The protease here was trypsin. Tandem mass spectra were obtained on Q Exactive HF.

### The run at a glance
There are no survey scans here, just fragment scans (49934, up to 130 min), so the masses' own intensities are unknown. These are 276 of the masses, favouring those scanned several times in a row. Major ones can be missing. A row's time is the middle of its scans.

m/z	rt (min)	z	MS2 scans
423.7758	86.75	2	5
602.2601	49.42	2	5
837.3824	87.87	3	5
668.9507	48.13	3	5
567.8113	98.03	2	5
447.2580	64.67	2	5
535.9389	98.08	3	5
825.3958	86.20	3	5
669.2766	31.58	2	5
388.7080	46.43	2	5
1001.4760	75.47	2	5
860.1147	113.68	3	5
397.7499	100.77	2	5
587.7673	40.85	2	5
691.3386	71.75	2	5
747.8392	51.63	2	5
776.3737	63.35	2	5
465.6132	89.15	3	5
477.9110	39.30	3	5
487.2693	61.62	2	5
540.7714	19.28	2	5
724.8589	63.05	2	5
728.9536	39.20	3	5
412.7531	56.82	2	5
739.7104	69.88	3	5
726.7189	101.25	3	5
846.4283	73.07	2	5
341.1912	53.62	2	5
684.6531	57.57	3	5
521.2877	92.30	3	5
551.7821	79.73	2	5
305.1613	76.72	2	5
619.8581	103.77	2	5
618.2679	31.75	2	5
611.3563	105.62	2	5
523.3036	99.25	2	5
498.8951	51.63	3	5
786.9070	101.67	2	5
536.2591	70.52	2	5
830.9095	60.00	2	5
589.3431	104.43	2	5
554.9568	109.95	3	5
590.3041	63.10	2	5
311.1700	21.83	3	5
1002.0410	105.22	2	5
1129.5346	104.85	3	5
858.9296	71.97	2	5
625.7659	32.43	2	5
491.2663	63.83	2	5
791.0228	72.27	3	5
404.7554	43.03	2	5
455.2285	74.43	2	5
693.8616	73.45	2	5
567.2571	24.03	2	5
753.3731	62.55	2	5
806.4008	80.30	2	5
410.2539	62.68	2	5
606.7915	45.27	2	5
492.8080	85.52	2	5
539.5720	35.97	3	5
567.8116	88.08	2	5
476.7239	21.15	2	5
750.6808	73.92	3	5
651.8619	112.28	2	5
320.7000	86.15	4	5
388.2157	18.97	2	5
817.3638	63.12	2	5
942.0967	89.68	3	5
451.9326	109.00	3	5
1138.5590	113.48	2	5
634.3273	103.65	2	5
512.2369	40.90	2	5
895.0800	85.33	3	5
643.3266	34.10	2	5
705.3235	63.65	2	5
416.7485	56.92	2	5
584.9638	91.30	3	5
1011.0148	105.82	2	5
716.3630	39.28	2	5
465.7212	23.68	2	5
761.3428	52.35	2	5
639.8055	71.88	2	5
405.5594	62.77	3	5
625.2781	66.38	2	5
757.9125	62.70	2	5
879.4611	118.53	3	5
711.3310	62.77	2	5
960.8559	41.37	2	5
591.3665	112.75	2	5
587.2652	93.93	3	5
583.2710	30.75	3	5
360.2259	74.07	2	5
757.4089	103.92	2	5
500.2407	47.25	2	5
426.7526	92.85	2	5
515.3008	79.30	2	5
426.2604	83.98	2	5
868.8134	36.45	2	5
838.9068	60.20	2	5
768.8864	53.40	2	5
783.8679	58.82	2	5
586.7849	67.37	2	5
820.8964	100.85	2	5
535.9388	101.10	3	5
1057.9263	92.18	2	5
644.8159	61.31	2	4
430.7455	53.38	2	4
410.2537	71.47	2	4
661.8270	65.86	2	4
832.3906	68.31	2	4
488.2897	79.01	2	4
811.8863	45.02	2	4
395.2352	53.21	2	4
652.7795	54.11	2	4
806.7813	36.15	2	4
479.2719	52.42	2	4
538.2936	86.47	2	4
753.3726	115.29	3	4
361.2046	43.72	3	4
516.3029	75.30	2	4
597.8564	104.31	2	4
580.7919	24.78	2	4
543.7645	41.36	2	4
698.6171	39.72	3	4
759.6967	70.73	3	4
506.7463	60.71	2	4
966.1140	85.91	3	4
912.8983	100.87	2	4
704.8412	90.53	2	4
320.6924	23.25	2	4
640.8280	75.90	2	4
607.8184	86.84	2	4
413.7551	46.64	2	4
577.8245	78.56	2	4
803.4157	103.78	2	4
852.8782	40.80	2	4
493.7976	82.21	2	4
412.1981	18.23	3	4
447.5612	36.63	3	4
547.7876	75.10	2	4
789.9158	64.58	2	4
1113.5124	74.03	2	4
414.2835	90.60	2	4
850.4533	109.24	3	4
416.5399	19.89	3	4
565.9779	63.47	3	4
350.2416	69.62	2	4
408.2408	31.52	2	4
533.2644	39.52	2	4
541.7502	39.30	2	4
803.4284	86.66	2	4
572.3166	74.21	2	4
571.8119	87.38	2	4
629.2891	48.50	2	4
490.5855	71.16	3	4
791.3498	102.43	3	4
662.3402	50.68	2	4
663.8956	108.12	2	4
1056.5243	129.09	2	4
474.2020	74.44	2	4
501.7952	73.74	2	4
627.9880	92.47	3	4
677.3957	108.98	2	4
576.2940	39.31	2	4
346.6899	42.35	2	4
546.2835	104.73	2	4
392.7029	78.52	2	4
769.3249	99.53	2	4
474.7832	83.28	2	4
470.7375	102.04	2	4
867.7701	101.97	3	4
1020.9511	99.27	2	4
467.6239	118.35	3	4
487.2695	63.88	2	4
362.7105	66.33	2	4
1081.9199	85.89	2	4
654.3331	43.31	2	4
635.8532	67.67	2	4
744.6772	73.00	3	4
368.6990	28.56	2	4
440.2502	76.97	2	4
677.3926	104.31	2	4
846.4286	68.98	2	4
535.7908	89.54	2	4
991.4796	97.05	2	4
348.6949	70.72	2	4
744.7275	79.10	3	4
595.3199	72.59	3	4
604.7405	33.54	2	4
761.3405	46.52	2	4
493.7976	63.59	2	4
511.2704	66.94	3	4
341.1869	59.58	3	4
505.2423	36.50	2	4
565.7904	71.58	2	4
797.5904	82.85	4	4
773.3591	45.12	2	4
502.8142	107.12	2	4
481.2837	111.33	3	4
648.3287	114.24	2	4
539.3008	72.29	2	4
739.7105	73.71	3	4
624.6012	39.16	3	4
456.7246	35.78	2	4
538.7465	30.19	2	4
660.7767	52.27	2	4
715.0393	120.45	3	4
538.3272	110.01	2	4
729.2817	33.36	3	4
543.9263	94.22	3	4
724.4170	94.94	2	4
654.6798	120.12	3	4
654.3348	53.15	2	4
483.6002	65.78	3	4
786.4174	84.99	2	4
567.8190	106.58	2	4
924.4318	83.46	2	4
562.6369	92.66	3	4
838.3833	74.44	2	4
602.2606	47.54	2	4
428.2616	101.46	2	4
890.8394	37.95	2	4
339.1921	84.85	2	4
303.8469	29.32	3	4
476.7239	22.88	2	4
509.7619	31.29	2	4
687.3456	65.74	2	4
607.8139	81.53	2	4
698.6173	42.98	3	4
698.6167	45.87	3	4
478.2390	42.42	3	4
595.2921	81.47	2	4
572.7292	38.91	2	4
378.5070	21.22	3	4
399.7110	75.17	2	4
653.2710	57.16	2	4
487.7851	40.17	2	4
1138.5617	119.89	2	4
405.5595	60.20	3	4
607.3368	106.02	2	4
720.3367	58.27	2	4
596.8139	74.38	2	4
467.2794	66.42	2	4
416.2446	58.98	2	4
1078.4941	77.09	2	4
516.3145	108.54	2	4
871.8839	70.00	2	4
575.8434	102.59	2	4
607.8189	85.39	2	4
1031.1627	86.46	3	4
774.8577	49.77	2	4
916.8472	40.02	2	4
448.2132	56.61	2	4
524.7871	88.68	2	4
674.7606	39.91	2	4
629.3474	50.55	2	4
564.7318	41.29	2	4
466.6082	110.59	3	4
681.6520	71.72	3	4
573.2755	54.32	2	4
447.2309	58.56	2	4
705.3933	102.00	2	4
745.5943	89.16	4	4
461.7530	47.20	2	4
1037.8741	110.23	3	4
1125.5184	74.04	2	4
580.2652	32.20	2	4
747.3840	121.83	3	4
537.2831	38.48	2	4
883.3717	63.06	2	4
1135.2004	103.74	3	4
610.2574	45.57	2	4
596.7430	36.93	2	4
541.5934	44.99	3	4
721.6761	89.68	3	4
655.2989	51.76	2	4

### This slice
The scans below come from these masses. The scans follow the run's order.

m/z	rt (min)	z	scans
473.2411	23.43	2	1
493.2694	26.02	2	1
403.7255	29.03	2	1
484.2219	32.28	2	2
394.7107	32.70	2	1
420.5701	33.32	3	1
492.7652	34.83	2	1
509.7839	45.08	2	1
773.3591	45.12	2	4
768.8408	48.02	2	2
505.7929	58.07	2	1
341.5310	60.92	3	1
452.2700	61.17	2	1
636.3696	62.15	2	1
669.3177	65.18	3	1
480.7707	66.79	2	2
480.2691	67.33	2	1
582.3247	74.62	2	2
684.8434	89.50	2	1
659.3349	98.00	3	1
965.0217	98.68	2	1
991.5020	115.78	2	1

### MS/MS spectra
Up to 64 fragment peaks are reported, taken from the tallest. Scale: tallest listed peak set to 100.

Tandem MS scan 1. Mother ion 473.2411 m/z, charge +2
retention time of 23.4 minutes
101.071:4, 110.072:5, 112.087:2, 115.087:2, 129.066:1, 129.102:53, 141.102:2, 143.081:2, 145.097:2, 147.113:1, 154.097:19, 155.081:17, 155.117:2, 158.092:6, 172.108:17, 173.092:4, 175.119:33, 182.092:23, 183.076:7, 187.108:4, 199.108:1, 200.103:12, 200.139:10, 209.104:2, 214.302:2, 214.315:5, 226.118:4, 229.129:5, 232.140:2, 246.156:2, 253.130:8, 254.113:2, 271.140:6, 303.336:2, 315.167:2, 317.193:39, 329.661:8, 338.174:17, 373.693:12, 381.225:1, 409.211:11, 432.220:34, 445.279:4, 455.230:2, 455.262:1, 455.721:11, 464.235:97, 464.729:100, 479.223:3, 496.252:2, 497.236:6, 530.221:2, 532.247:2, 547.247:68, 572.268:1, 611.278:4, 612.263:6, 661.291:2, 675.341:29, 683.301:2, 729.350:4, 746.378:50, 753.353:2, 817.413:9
Rank 1: QAAKDDAAR
Estimated confidence: 99%
Not ruled out: none close
Matched peaks:
101.07: a1
112.09: immonium R-NH3
115.09: int. AA-CO
143.08: int. AA
158.09: y1-NH3
172.11: a2
175.12: y1
182.09: b2-H2O
183.08: b2-NH3
200.10: b2
200.14: int. AK
229.13: y2-NH3
246.16: y2
253.13: b3-H2O
254.11: b3-NH3
271.14: b3
315.17: int. AKD
317.19: y3
329.66: y6-NH3 2+
338.17: y6 2+
373.69: y7 2+
381.23: b4-H2O
409.21: y8 2+
432.22: y4
464.24: p-H2O 2+
464.73: p-NH3 2+
496.25: b5-H2O
497.24: b5-NH3
530.22: y5-NH3
547.25: y5
611.28: b6-H2O
612.26: b6-NH3
675.34: y6
683.30: b7-NH3
729.35: y7-NH3
746.38: y7
753.35: b8-H2O
817.41: y8

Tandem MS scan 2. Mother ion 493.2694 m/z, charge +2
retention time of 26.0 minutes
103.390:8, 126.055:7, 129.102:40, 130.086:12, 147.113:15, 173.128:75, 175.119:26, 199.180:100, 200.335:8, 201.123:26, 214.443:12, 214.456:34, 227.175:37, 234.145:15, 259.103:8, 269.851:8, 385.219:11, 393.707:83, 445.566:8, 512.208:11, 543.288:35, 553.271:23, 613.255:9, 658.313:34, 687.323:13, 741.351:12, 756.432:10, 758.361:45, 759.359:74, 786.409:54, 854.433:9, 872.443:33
Rank 1: ILTDSAHTK
Estimated confidence: 99%
Not ruled out: none close
Matched peaks:
129.10: y1-H2O
130.09: y1-NH3
147.11: y1
199.18: a2
227.18: b2
385.22: y3
543.29: y5
658.31: y6
741.35: y7-H2O
759.36: y7
854.43: y8-H2O
872.44: y8

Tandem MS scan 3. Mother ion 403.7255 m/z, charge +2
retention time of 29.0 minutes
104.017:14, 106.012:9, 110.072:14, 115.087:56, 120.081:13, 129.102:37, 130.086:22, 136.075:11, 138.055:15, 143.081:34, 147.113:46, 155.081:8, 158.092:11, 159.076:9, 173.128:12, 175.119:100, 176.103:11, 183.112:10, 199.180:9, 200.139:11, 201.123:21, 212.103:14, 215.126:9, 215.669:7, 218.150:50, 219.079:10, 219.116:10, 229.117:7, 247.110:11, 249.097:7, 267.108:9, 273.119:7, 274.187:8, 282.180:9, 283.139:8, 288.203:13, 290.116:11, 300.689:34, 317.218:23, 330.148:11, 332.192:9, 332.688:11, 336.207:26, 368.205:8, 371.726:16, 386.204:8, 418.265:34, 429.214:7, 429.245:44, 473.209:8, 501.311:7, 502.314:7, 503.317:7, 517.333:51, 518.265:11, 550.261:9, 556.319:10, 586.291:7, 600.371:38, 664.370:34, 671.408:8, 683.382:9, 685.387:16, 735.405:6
Rank 1: AAM(ox)VTVAK
Estimated confidence: 99%
Not ruled out: none close
Matched peaks:
115.09: a2
129.10: y1-H2O
130.09: y1-NH3
143.08: b2
147.11: y1
200.14: y2-H2O
201.12: y2-NH3
218.15: y2
290.12: b3
300.69: y6-CH4SO 2+
317.22: y3
332.69: y6 2+
336.21: y7-CH4SO 2+
368.21: y7 2+
371.73: p-CH4SO 2+
418.27: y4
517.33: y5
600.37: y6-CH4SO
664.37: y6
671.41: y7-CH4SO
735.41: y7

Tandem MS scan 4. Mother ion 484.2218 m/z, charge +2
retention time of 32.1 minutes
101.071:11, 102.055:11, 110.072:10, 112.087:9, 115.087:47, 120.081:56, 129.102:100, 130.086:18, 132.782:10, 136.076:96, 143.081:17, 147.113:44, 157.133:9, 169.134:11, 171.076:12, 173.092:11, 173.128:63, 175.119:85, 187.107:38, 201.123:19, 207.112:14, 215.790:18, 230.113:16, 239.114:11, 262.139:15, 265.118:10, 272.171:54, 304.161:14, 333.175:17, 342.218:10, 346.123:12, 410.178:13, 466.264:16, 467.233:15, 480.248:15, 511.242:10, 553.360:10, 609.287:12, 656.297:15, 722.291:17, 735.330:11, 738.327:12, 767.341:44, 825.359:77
Rank 1: AASEEFADK
Estimated confidence: 99%
Not ruled out: none close
Matched peaks:
102.06: immonium E
115.09: a2
120.08: immonium F
129.10: y1-H2O
130.09: y1-NH3
143.08: b2
147.11: y1
230.11: b3
262.14: y2
333.18: y3
346.12: int. SEE
480.25: y4
609.29: y5
738.33: y6
825.36: y7

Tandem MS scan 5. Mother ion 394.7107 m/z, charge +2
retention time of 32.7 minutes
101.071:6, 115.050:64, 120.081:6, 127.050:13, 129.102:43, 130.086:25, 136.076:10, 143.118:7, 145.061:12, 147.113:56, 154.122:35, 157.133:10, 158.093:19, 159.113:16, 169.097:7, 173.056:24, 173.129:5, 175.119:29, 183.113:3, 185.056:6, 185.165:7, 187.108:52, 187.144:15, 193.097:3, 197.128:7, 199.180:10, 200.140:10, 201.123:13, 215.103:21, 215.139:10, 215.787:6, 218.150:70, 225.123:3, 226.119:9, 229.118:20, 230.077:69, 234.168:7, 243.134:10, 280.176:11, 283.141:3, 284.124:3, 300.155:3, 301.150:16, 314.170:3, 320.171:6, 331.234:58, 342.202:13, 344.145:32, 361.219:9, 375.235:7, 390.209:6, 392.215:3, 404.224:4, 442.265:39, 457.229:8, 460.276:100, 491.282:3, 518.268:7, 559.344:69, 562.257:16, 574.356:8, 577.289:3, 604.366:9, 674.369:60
Rank 1: GGN(deam)VELAK
Estimated confidence: 99%
Not ruled out: none close
Matched peaks:
115.05: b2
129.10: y1-H2O
130.09: y1-NH3
145.06: int. GN(deam)-CO
147.11: y1
173.06: int. GN(deam)
187.11: int. N(deam)V-CO
200.14: y2-H2O
201.12: y2-NH3
215.10: int. N(deam)V
215.14: int. EL-CO
218.15: y2
225.12: int. EL-H2O
229.12: int. VE
230.08: b3
243.13: int. EL
280.18: y5 2+
314.17: int. ELA
331.23: y3
342.20: int. VEL
344.15: int. N(deam)VE
442.27: y4-H2O
457.23: int. N(deam)VEL
460.28: y4
559.34: y5
674.37: y6

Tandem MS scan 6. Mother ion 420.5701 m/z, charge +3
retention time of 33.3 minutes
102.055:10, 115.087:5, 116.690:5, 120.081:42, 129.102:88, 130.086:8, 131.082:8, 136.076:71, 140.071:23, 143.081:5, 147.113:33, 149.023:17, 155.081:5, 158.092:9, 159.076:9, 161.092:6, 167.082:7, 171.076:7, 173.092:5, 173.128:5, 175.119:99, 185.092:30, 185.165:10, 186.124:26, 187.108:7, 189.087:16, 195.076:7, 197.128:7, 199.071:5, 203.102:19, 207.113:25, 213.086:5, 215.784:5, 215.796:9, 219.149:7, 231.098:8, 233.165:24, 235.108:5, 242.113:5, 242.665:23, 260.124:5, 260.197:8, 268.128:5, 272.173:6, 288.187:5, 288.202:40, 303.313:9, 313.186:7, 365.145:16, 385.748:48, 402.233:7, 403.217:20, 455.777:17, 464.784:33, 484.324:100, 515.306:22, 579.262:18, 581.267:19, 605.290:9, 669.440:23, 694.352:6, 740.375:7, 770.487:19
Rank 1: ETTSATGKPVLR
Estimated confidence: 99%
Not ruled out: none close
Matched peaks:
102.06: a1
131.08: int. SA-CO
155.08: int. AT-H2O
158.09: y1-NH3
159.08: int. SA
161.09: int. TS-CO
171.08: int. TS-H2O
173.09: int. AT
175.12: y1
186.12: int. GK
189.09: int. TS
197.13: int. PV
203.10: a2
213.09: b2-H2O
231.10: b2
242.11: int. TSA-H2O
242.67: y4 2+
260.12: int. TSA
288.20: y2
385.75: y7 2+
455.78: y9-H2O 2+
464.78: y9 2+
484.32: y4
515.31: y10 2+
669.44: y6
770.49: y7

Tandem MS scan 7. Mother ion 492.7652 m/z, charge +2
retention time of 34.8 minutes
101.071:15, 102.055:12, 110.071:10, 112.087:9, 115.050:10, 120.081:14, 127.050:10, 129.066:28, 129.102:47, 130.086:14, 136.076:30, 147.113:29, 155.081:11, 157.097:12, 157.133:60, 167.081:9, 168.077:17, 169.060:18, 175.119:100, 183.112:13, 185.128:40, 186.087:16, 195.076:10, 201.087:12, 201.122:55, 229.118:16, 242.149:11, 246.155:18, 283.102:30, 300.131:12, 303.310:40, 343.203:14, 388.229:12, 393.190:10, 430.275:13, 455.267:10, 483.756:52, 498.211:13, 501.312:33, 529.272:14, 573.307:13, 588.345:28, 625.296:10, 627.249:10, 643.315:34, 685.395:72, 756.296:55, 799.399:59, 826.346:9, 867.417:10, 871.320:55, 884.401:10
Rank 1: QGNPSAAIAR
Estimated confidence: 99%
Not ruled out: none close
Matched peaks:
101.07: a1
112.09: immonium R-NH3
168.08: b2-H2O
169.06: b2-NH3
175.12: y1
186.09: b2
246.16: y2
283.10: b3-NH3
300.13: b3
343.20: y7 2+
430.28: y4
483.76: p-H2O 2+
501.31: y5
588.35: y6
685.40: y7

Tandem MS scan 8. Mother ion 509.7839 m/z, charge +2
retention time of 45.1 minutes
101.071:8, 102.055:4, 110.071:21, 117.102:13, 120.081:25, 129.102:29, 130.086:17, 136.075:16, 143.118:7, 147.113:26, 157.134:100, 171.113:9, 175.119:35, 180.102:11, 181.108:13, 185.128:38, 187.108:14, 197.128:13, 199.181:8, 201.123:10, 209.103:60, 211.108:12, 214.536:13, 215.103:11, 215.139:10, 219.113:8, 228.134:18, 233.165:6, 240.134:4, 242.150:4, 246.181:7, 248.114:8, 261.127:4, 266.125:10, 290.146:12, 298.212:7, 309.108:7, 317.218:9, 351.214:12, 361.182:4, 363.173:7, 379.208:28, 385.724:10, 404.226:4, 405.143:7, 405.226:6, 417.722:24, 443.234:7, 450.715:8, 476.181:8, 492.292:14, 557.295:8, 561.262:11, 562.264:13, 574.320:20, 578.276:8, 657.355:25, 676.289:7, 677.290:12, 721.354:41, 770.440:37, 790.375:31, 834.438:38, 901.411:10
Rank 1: AIIM(ox)QEAVK
Estimated confidence: 99%
Not ruled out: none close
Matched peaks:
101.07: immonium Q
102.06: immonium E
129.10: y1-H2O
130.09: y1-NH3
147.11: y1
157.13: a2
185.13: b2
246.18: y2
298.21: b3
317.22: y3
361.18: y6 2+
385.72: y7-CH4SO 2+
405.14: int. M(ox)QE
417.72: y7 2+
476.18: int. M(ox)QEA
557.30: y5-NH3
574.32: y5
657.36: y6-CH4SO
721.35: y6
770.44: y7-CH4SO
834.44: y7

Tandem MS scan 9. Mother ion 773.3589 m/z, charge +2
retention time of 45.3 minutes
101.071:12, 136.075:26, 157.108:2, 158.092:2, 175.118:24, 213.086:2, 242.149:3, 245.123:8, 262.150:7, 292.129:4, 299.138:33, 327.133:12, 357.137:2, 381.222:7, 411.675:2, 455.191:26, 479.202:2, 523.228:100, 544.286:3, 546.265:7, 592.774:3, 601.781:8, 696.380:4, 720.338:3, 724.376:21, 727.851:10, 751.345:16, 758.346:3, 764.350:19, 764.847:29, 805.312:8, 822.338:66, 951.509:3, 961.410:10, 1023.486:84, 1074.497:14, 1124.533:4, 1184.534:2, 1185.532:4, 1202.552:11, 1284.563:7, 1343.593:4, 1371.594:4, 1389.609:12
Rank 1: YYQLRPSDTC(cam)SR
Estimated confidence: 99%
Not ruled out: none close
Matched peaks:
101.07: immonium Q
136.08: immonium Y
157.11: y1-H2O
158.09: y1-NH3
175.12: y1
242.15: int. QL
245.12: y2-NH3
262.15: y2
292.13: int. YQ
299.14: a2
327.13: b2
411.68: y7 2+
455.19: b3
523.23: y4
546.27: y9 2+
601.78: y10-NH3 2+
696.38: a5
724.38: b5
764.35: p-H2O 2+
764.85: p-NH3 2+
805.31: y7-NH3
822.34: y7
961.41: y8-NH3
1023.49: b8
1074.50: y9-NH3
1124.53: b9
1202.55: y10-NH3
1284.56: b10
1343.59: a11
1371.59: b11

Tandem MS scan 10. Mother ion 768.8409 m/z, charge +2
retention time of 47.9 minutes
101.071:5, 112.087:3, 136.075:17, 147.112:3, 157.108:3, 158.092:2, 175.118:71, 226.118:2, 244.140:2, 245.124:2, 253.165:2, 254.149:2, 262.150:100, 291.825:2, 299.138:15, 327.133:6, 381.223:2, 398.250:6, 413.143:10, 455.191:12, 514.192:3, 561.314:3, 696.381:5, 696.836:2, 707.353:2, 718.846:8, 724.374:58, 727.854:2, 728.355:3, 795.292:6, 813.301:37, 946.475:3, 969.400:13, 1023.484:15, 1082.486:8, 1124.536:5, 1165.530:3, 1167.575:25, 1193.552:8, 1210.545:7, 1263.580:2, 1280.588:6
Compared with scan 9, the neutral mass is about 9.04 Da lighter. Recurring here: scan 9's b2, b3, b5, b8, b9, y1 and y2. Moved by the same mass: scan 9's y4 to 514.19, y7 to 813.30.
Rank 1: YYQLRPSDTC(triox)SR
Estimated confidence: 90%
Not ruled out: none close
Matched peaks:
101.07: immonium Q
112.09: immonium R-NH3
136.08: immonium Y
157.11: y1-H2O
158.09: y1-NH3
175.12: y1
244.14: y2-H2O
245.12: y2-NH3
262.15: y2
299.14: a2
327.13: b2
398.25: int. QLR
413.14: y3
455.19: b3
514.19: y4
561.31: int. YQLR
696.38: a5
707.35: b5-NH3
724.37: b5
795.29: y7-H2O
813.30: y7
969.40: y8
1023.48: b8
1082.49: y9
1124.54: b9
1210.55: y10

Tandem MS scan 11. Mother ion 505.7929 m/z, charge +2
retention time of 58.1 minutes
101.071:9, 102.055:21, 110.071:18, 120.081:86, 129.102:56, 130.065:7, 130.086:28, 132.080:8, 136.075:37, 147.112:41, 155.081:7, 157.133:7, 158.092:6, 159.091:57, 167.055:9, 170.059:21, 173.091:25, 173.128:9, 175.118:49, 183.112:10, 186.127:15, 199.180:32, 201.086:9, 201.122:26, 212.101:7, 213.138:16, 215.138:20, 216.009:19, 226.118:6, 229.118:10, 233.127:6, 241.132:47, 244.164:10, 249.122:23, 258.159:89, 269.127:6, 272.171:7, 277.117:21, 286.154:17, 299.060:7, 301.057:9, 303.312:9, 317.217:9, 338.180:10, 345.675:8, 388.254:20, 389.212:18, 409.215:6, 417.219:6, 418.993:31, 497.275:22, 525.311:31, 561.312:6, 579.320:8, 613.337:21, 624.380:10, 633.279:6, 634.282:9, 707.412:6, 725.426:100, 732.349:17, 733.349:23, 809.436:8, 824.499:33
Rank 1: WVTVHAGLK
Estimated confidence: 99%
Not ruled out: none close
Matched peaks:
110.07: immonium H
129.10: y1-H2O
130.09: y1-NH3
147.11: y1
159.09: immonium W
258.16: a2
286.15: b2
317.22: y3
338.18: int. TVH
388.25: y4
409.22: int. TVHA
497.28: p-NH3 2+
525.31: y5
624.38: y6
707.41: y7-H2O
725.43: y7
824.50: y8

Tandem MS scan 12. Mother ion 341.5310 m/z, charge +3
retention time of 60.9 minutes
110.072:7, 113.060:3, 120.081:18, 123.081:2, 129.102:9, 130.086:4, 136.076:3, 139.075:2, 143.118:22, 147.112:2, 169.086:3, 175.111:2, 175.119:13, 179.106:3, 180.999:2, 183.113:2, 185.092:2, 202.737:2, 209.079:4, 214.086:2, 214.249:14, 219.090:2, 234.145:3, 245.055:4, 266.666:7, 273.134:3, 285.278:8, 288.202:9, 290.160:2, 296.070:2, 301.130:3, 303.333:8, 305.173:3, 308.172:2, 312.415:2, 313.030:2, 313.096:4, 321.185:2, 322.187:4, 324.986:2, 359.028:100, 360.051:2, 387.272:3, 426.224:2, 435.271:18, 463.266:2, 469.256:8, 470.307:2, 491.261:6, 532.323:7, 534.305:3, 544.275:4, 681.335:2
Rank 1: KYAGAPFLR
Estimated confidence: 95%
Not ruled out: none close
Matched peaks:
120.08: immonium F
136.08: immonium Y
175.12: y1
266.67: y4 2+
288.20: y2
435.27: y3
463.27: a5
491.26: b5
532.32: y4

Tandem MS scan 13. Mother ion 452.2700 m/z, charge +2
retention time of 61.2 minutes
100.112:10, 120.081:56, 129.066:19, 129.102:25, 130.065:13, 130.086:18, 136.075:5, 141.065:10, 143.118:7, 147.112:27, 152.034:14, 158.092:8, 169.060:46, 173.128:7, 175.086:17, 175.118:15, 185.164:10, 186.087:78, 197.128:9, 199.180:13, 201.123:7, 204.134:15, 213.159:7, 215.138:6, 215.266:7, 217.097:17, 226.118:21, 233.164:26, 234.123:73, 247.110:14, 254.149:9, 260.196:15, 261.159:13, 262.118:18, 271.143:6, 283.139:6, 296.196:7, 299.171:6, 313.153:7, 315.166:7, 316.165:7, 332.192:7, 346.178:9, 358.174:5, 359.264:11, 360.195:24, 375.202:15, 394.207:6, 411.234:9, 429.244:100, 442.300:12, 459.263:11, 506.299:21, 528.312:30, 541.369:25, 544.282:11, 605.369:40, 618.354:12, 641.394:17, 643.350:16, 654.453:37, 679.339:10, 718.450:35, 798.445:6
Rank 1: GQIVM(ox)VLK
Estimated confidence: 99%
Not ruled out: none close
Matched peaks:
129.10: y1-H2O
130.09: y1-NH3
147.11: y1
158.09: a2
169.06: b2-NH3
186.09: b2
260.20: y2
299.17: b3
346.18: int. VM(ox)V
359.26: y3
360.20: int. IVM(ox)
442.30: y4-CH4SO
459.26: int. IVM(ox)V
506.30: y4
541.37: y5-CH4SO
605.37: y5
654.45: y6-CH4SO
718.45: y6
Further peaks fit a co-eluting peptide: NFLVPQGK (2+), giving y2 204.13, b2 262.12, y3 332.19, b3 375.20, y4 429.24, y5 528.31, y6 641.39

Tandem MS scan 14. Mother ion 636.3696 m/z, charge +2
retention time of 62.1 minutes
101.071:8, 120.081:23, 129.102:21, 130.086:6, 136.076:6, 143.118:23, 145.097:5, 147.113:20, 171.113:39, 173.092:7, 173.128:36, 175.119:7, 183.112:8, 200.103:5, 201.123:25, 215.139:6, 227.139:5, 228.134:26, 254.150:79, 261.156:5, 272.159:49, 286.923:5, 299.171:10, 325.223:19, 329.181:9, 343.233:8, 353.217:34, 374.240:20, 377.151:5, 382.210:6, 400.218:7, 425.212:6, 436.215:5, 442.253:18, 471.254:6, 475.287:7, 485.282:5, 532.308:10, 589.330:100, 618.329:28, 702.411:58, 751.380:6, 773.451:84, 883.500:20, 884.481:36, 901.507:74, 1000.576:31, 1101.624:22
Rank 1: VATVQAIGGTGGLK
Estimated confidence: 99%
Not ruled out: none close
Matched peaks:
101.07: immonium Q
129.10: y1-H2O
130.09: y1-NH3
143.12: a2
145.10: int. AT-CO
147.11: y1
171.11: b2
173.09: int. AT
173.13: int. TV-CO
183.11: int. TV-H2O
200.10: int. QA
201.12: int. TV
228.13: int. VQ
254.15: b3-H2O
272.16: b3
299.17: int. VQA
329.18: int. TVQ
353.22: b4-H2O
374.24: y4
400.22: int. ATVQ
442.25: y10-H2O 2+
475.29: y5
532.31: y6
589.33: y7
702.41: y8
773.45: y9
883.50: y10-H2O
884.48: y10-NH3
901.51: y10
1000.58: y11
1101.62: y12

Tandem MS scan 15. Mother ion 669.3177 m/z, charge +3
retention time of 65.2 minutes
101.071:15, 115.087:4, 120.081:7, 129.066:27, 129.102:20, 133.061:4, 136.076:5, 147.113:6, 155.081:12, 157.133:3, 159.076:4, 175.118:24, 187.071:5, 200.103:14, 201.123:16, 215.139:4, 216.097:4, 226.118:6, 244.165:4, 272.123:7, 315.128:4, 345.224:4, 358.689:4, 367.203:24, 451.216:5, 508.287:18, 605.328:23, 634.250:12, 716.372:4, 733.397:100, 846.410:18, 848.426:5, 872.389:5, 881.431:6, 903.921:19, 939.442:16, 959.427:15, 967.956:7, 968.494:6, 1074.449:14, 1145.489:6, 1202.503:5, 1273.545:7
Rank 1: AGADSC(cam)RPETLDPQYGLR
Estimated confidence: 99%
Not ruled out: none close
Matched peaks:
101.07: a2
129.07: b2
136.08: immonium Y
159.08: int. AD-CO
175.12: y1
187.07: int. AD
200.10: b3
215.14: int. TL
226.12: int. PQ
315.13: b4
345.22: y3
358.69: y6-NH3 2+
367.20: y6 2+
508.29: y4
716.37: y6-NH3
733.40: y6
846.41: y14 2+
848.43: y7
903.92: y15 2+
939.44: y16 2+
967.96: y17 2+
1273.55: b12

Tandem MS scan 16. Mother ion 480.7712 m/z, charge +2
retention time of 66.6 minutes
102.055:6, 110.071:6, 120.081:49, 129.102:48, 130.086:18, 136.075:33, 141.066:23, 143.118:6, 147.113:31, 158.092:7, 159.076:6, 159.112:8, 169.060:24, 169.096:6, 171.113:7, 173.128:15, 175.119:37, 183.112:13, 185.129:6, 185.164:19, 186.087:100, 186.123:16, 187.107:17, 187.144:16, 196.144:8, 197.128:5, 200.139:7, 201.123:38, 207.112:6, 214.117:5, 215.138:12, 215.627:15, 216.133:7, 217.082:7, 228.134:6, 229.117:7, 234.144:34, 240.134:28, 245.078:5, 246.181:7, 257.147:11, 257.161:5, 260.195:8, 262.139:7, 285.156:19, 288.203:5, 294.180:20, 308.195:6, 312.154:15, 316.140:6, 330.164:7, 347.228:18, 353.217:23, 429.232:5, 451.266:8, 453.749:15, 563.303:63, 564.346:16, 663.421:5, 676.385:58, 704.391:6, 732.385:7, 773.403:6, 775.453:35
Rank 1: ANVLSEISK
Estimated confidence: 99%
Not ruled out: none close
Matched peaks:
102.06: immonium E
129.10: y1-H2O
130.09: y1-NH3
147.11: y1
158.09: a2
169.06: b2-NH3
186.09: b2
216.13: y2-H2O
234.14: y2
257.16: a3
285.16: b3
312.15: int. LSE-H2O
330.16: int. LSE
347.23: y3
429.23: int. VLSE
563.30: y5
676.39: y6
775.45: y7

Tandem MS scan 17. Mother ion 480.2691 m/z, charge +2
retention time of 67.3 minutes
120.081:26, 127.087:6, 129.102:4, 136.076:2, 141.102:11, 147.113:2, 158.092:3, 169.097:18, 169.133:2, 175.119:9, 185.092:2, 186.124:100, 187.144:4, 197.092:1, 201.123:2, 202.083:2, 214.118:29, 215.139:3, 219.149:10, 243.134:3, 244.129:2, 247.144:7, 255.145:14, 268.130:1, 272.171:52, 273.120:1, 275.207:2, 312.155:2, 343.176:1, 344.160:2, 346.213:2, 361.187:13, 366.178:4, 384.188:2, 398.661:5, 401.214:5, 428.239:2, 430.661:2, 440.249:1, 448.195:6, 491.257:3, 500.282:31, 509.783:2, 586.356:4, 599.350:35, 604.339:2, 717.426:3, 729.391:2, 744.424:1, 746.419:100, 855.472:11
Rank 1: NVFVVEPR
Estimated confidence: 99%
Not ruled out: none close
Matched peaks:
120.08: immonium F
158.09: y1-NH3
175.12: y1
186.12: a2
197.09: b2-NH3
214.12: b2
219.15: int. VF-CO
247.14: int. VF
255.15: y2-NH3
272.17: y2
343.18: b3-H2O
344.16: b3-NH3
346.21: int. VFV
361.19: b3
384.19: y3-NH3
401.21: y3
500.28: y4
599.35: y5
729.39: y6-NH3
746.42: y6

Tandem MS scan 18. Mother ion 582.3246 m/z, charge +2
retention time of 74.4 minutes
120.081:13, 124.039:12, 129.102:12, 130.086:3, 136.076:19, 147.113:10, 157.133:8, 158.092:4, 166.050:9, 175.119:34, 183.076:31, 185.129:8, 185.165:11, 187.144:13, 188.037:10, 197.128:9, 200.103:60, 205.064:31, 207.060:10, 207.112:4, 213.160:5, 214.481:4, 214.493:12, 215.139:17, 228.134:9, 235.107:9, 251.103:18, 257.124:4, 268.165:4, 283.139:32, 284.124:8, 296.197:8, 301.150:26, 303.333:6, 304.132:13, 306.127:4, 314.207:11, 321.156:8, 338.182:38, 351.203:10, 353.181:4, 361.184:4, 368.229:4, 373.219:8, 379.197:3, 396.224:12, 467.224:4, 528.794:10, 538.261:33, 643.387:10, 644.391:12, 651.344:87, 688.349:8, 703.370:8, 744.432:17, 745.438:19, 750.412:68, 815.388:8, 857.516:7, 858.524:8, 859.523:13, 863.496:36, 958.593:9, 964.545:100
Rank 1: AQTLVIAEYR
Estimated confidence: 99%
Not ruled out: none close
Matched peaks:
136.08: immonium Y
157.13: int. IA-CO
158.09: y1-NH3
175.12: y1
183.08: b2-NH3
185.13: int. IA
185.17: int. LV-CO
187.14: int. TL-CO
197.13: int. TL-H2O
200.10: b2
213.16: int. LV
215.14: int. TL
283.14: b3-H2O
284.12: b3-NH3
296.20: int. TLV-H2O
301.15: b3
314.21: int. TLV
321.16: y2-NH3
338.18: y2
396.22: b4-H2O
467.22: y3
538.26: y4
651.34: y5
750.41: y6
863.50: y7
964.55: y8

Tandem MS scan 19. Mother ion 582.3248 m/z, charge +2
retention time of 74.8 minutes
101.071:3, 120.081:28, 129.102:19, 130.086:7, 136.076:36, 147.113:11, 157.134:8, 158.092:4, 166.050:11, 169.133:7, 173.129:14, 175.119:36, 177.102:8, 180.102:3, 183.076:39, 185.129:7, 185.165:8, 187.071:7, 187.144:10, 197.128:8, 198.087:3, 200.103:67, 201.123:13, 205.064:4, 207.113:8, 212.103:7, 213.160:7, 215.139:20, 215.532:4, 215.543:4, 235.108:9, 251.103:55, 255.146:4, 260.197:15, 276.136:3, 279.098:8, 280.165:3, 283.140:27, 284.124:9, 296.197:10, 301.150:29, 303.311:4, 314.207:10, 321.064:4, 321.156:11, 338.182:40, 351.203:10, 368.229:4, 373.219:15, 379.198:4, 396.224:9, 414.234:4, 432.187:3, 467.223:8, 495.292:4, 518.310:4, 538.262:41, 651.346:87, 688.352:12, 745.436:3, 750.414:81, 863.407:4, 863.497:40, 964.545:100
The same precursor as scan 18 and at about the same time. Shared peaks include that scan's y1, y2, y3, y4, y5, y6, y7 and y8.
Rank 1: AQTLVIAEYR
Estimated confidence: 99%
Not ruled out: none close
Matched peaks:
101.07: immonium Q
136.08: immonium Y
157.13: int. IA-CO
158.09: y1-NH3
175.12: y1
183.08: b2-NH3
185.13: int. IA
185.17: int. LV-CO
187.14: int. TL-CO
197.13: int. TL-H2O
200.10: b2
213.16: int. LV
215.14: int. TL
283.14: b3-H2O
284.12: b3-NH3
296.20: int. TLV-H2O
301.15: b3
314.21: int. TLV
321.16: y2-NH3
338.18: y2
396.22: b4-H2O
414.23: b4
467.22: y3
495.29: b5-H2O
538.26: y4
651.35: y5
750.41: y6
863.50: y7
964.55: y8

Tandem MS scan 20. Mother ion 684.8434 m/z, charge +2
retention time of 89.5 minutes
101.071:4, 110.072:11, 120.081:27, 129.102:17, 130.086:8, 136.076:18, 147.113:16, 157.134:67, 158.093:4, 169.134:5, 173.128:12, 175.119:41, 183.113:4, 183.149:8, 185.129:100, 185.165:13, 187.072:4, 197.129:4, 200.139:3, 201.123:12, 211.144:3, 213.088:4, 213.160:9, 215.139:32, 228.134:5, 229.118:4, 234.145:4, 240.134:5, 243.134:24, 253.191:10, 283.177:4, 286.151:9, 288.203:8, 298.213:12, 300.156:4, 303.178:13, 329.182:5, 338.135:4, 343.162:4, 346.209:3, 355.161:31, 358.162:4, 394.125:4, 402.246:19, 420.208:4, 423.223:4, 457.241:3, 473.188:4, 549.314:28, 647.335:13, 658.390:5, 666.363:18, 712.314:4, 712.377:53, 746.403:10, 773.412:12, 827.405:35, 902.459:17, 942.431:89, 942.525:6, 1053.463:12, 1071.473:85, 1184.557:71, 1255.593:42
Rank 1: IALEDDYFVQR
Estimated confidence: 99%
Not ruled out: none close
Matched peaks:
101.07: immonium Q
120.08: immonium F
136.08: immonium Y
157.13: a2
158.09: y1-NH3
175.12: y1
185.13: b2
200.14: int. VQ-CO
215.14: int. LE-CO
228.13: int. VQ
243.13: int. LE
286.15: y2-NH3
298.21: b3
303.18: y2
358.16: int. LED
394.13: int. DDY
402.25: y3
473.19: int. LEDD
549.31: y4
712.38: y5
827.41: y6
942.43: y7
1053.46: y8-H2O
1071.47: y8
1184.56: y9
1255.59: y10

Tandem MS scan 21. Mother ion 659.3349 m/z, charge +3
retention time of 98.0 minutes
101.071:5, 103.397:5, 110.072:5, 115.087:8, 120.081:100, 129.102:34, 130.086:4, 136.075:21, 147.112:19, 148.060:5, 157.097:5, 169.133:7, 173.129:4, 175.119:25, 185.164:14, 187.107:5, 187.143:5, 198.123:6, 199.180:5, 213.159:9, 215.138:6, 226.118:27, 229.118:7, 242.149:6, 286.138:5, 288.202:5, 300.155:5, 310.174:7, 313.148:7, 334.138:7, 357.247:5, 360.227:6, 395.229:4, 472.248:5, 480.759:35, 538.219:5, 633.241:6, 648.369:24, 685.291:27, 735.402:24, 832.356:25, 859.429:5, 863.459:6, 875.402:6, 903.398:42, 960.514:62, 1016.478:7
Rank 1: VHDGEFFALPQSPQLYK
Estimated confidence: 99%
Not ruled out: none close
Matched peaks:
101.07: immonium Q
110.07: immonium H
120.08: immonium F
129.10: y1-H2O
130.09: y1-NH3
136.08: immonium Y
147.11: y1
198.12: int. PQ-CO
226.12: int. PQ
242.15: int. QL
310.17: y2
313.15: int. PQS
334.14: int. GEF
472.25: y8-NH3 2+
480.76: y8 2+
538.22: b5
648.37: y5
685.29: b6
735.40: y6
832.36: b7
863.46: y7
875.40: a8
903.40: b8
960.51: y8
1016.48: b9

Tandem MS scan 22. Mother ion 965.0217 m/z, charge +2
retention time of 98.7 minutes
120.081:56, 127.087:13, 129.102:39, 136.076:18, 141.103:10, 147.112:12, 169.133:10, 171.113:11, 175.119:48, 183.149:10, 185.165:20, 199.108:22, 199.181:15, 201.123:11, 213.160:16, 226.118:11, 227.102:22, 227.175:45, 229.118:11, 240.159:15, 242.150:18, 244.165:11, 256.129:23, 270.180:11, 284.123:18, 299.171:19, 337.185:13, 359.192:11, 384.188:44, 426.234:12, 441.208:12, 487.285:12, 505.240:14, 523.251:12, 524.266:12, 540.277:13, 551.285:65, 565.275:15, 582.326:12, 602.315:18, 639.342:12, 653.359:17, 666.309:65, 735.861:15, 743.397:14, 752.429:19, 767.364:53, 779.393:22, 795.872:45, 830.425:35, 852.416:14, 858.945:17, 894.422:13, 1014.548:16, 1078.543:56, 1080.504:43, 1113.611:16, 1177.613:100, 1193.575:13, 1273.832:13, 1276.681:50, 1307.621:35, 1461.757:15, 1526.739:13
Rank 1: LVGPTGQVVLADIN(deam)GSM(ox)LK
Estimated confidence: 99%
Not ruled out: none close
Matched peaks:
129.10: y1-H2O
147.11: y1
185.17: a2
213.16: b2
256.13: int. GPT
270.18: b3
384.19: int. PTGQ
487.29: y5-CH4SO
551.29: y5
582.33: int. PTGQVV
602.32: y6-CH4SO
653.36: b7
666.31: y6
752.43: b8
779.39: y7
830.43: y16 2+
858.95: y17 2+
894.42: y8
1014.55: y10-CH4SO
1078.54: y10
1113.61: y11-CH4SO
1177.61: y11
1276.68: y12
1461.76: y14

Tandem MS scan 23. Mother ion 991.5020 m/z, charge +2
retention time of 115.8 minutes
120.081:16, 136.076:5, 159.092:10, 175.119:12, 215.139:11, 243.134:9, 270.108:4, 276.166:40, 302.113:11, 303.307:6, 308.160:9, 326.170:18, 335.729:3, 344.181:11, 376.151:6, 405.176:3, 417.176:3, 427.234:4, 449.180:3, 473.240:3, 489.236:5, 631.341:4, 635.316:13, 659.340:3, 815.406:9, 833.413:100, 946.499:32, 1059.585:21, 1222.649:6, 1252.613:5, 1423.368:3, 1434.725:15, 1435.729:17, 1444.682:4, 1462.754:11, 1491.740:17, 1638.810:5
Rank 1: ELTFGPDYLIPTPFDTR
Estimated confidence: 99%
Not ruled out: none close
Matched peaks:
120.08: immonium F
136.08: immonium Y
175.12: y1
215.14: a2
243.13: b2
270.11: int. GPD
276.17: y2
326.17: b3-H2O
344.18: b3
376.15: int. PDY
417.18: int. FGPD
473.24: b4-H2O
489.24: int. PDYL
635.32: y5
815.41: y7-H2O
833.41: y7
946.50: y8
1059.59: y9
1222.65: y10
1434.73: y12
1435.73: y12 isotope
1491.74: y13
1638.81: y14

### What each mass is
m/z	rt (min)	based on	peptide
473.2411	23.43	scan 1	QAAKDDAAR
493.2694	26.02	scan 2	ILTDSAHTK
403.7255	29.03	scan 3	AAM(ox)VTVAK
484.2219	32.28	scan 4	AASEEFADK
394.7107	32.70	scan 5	GGN(deam)VELAK
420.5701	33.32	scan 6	ETTSATGKPVLR
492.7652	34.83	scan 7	QGNPSAAIAR
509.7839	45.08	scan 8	AIIM(ox)QEAVK
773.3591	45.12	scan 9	YYQLRPSDTC(cam)SR
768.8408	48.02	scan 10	YYQLRPSDTC(triox)SR
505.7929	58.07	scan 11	WVTVHAGLK
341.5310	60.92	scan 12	KYAGAPFLR
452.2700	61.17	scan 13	GQIVM(ox)VLK
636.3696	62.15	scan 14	VATVQAIGGTGGLK
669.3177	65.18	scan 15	AGADSC(cam)RPETLDPQYGLR
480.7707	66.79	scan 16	ANVLSEISK
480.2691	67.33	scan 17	NVFVVEPR
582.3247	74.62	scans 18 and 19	AQTLVIAEYR
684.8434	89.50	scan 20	IALEDDYFVQR
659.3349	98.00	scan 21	VHDGEFFALPQSPQLYK
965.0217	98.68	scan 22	LVGPTGQVVLADIN(deam)GSM(ox)LK
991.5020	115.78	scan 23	ELTFGPDYLIPTPFDTR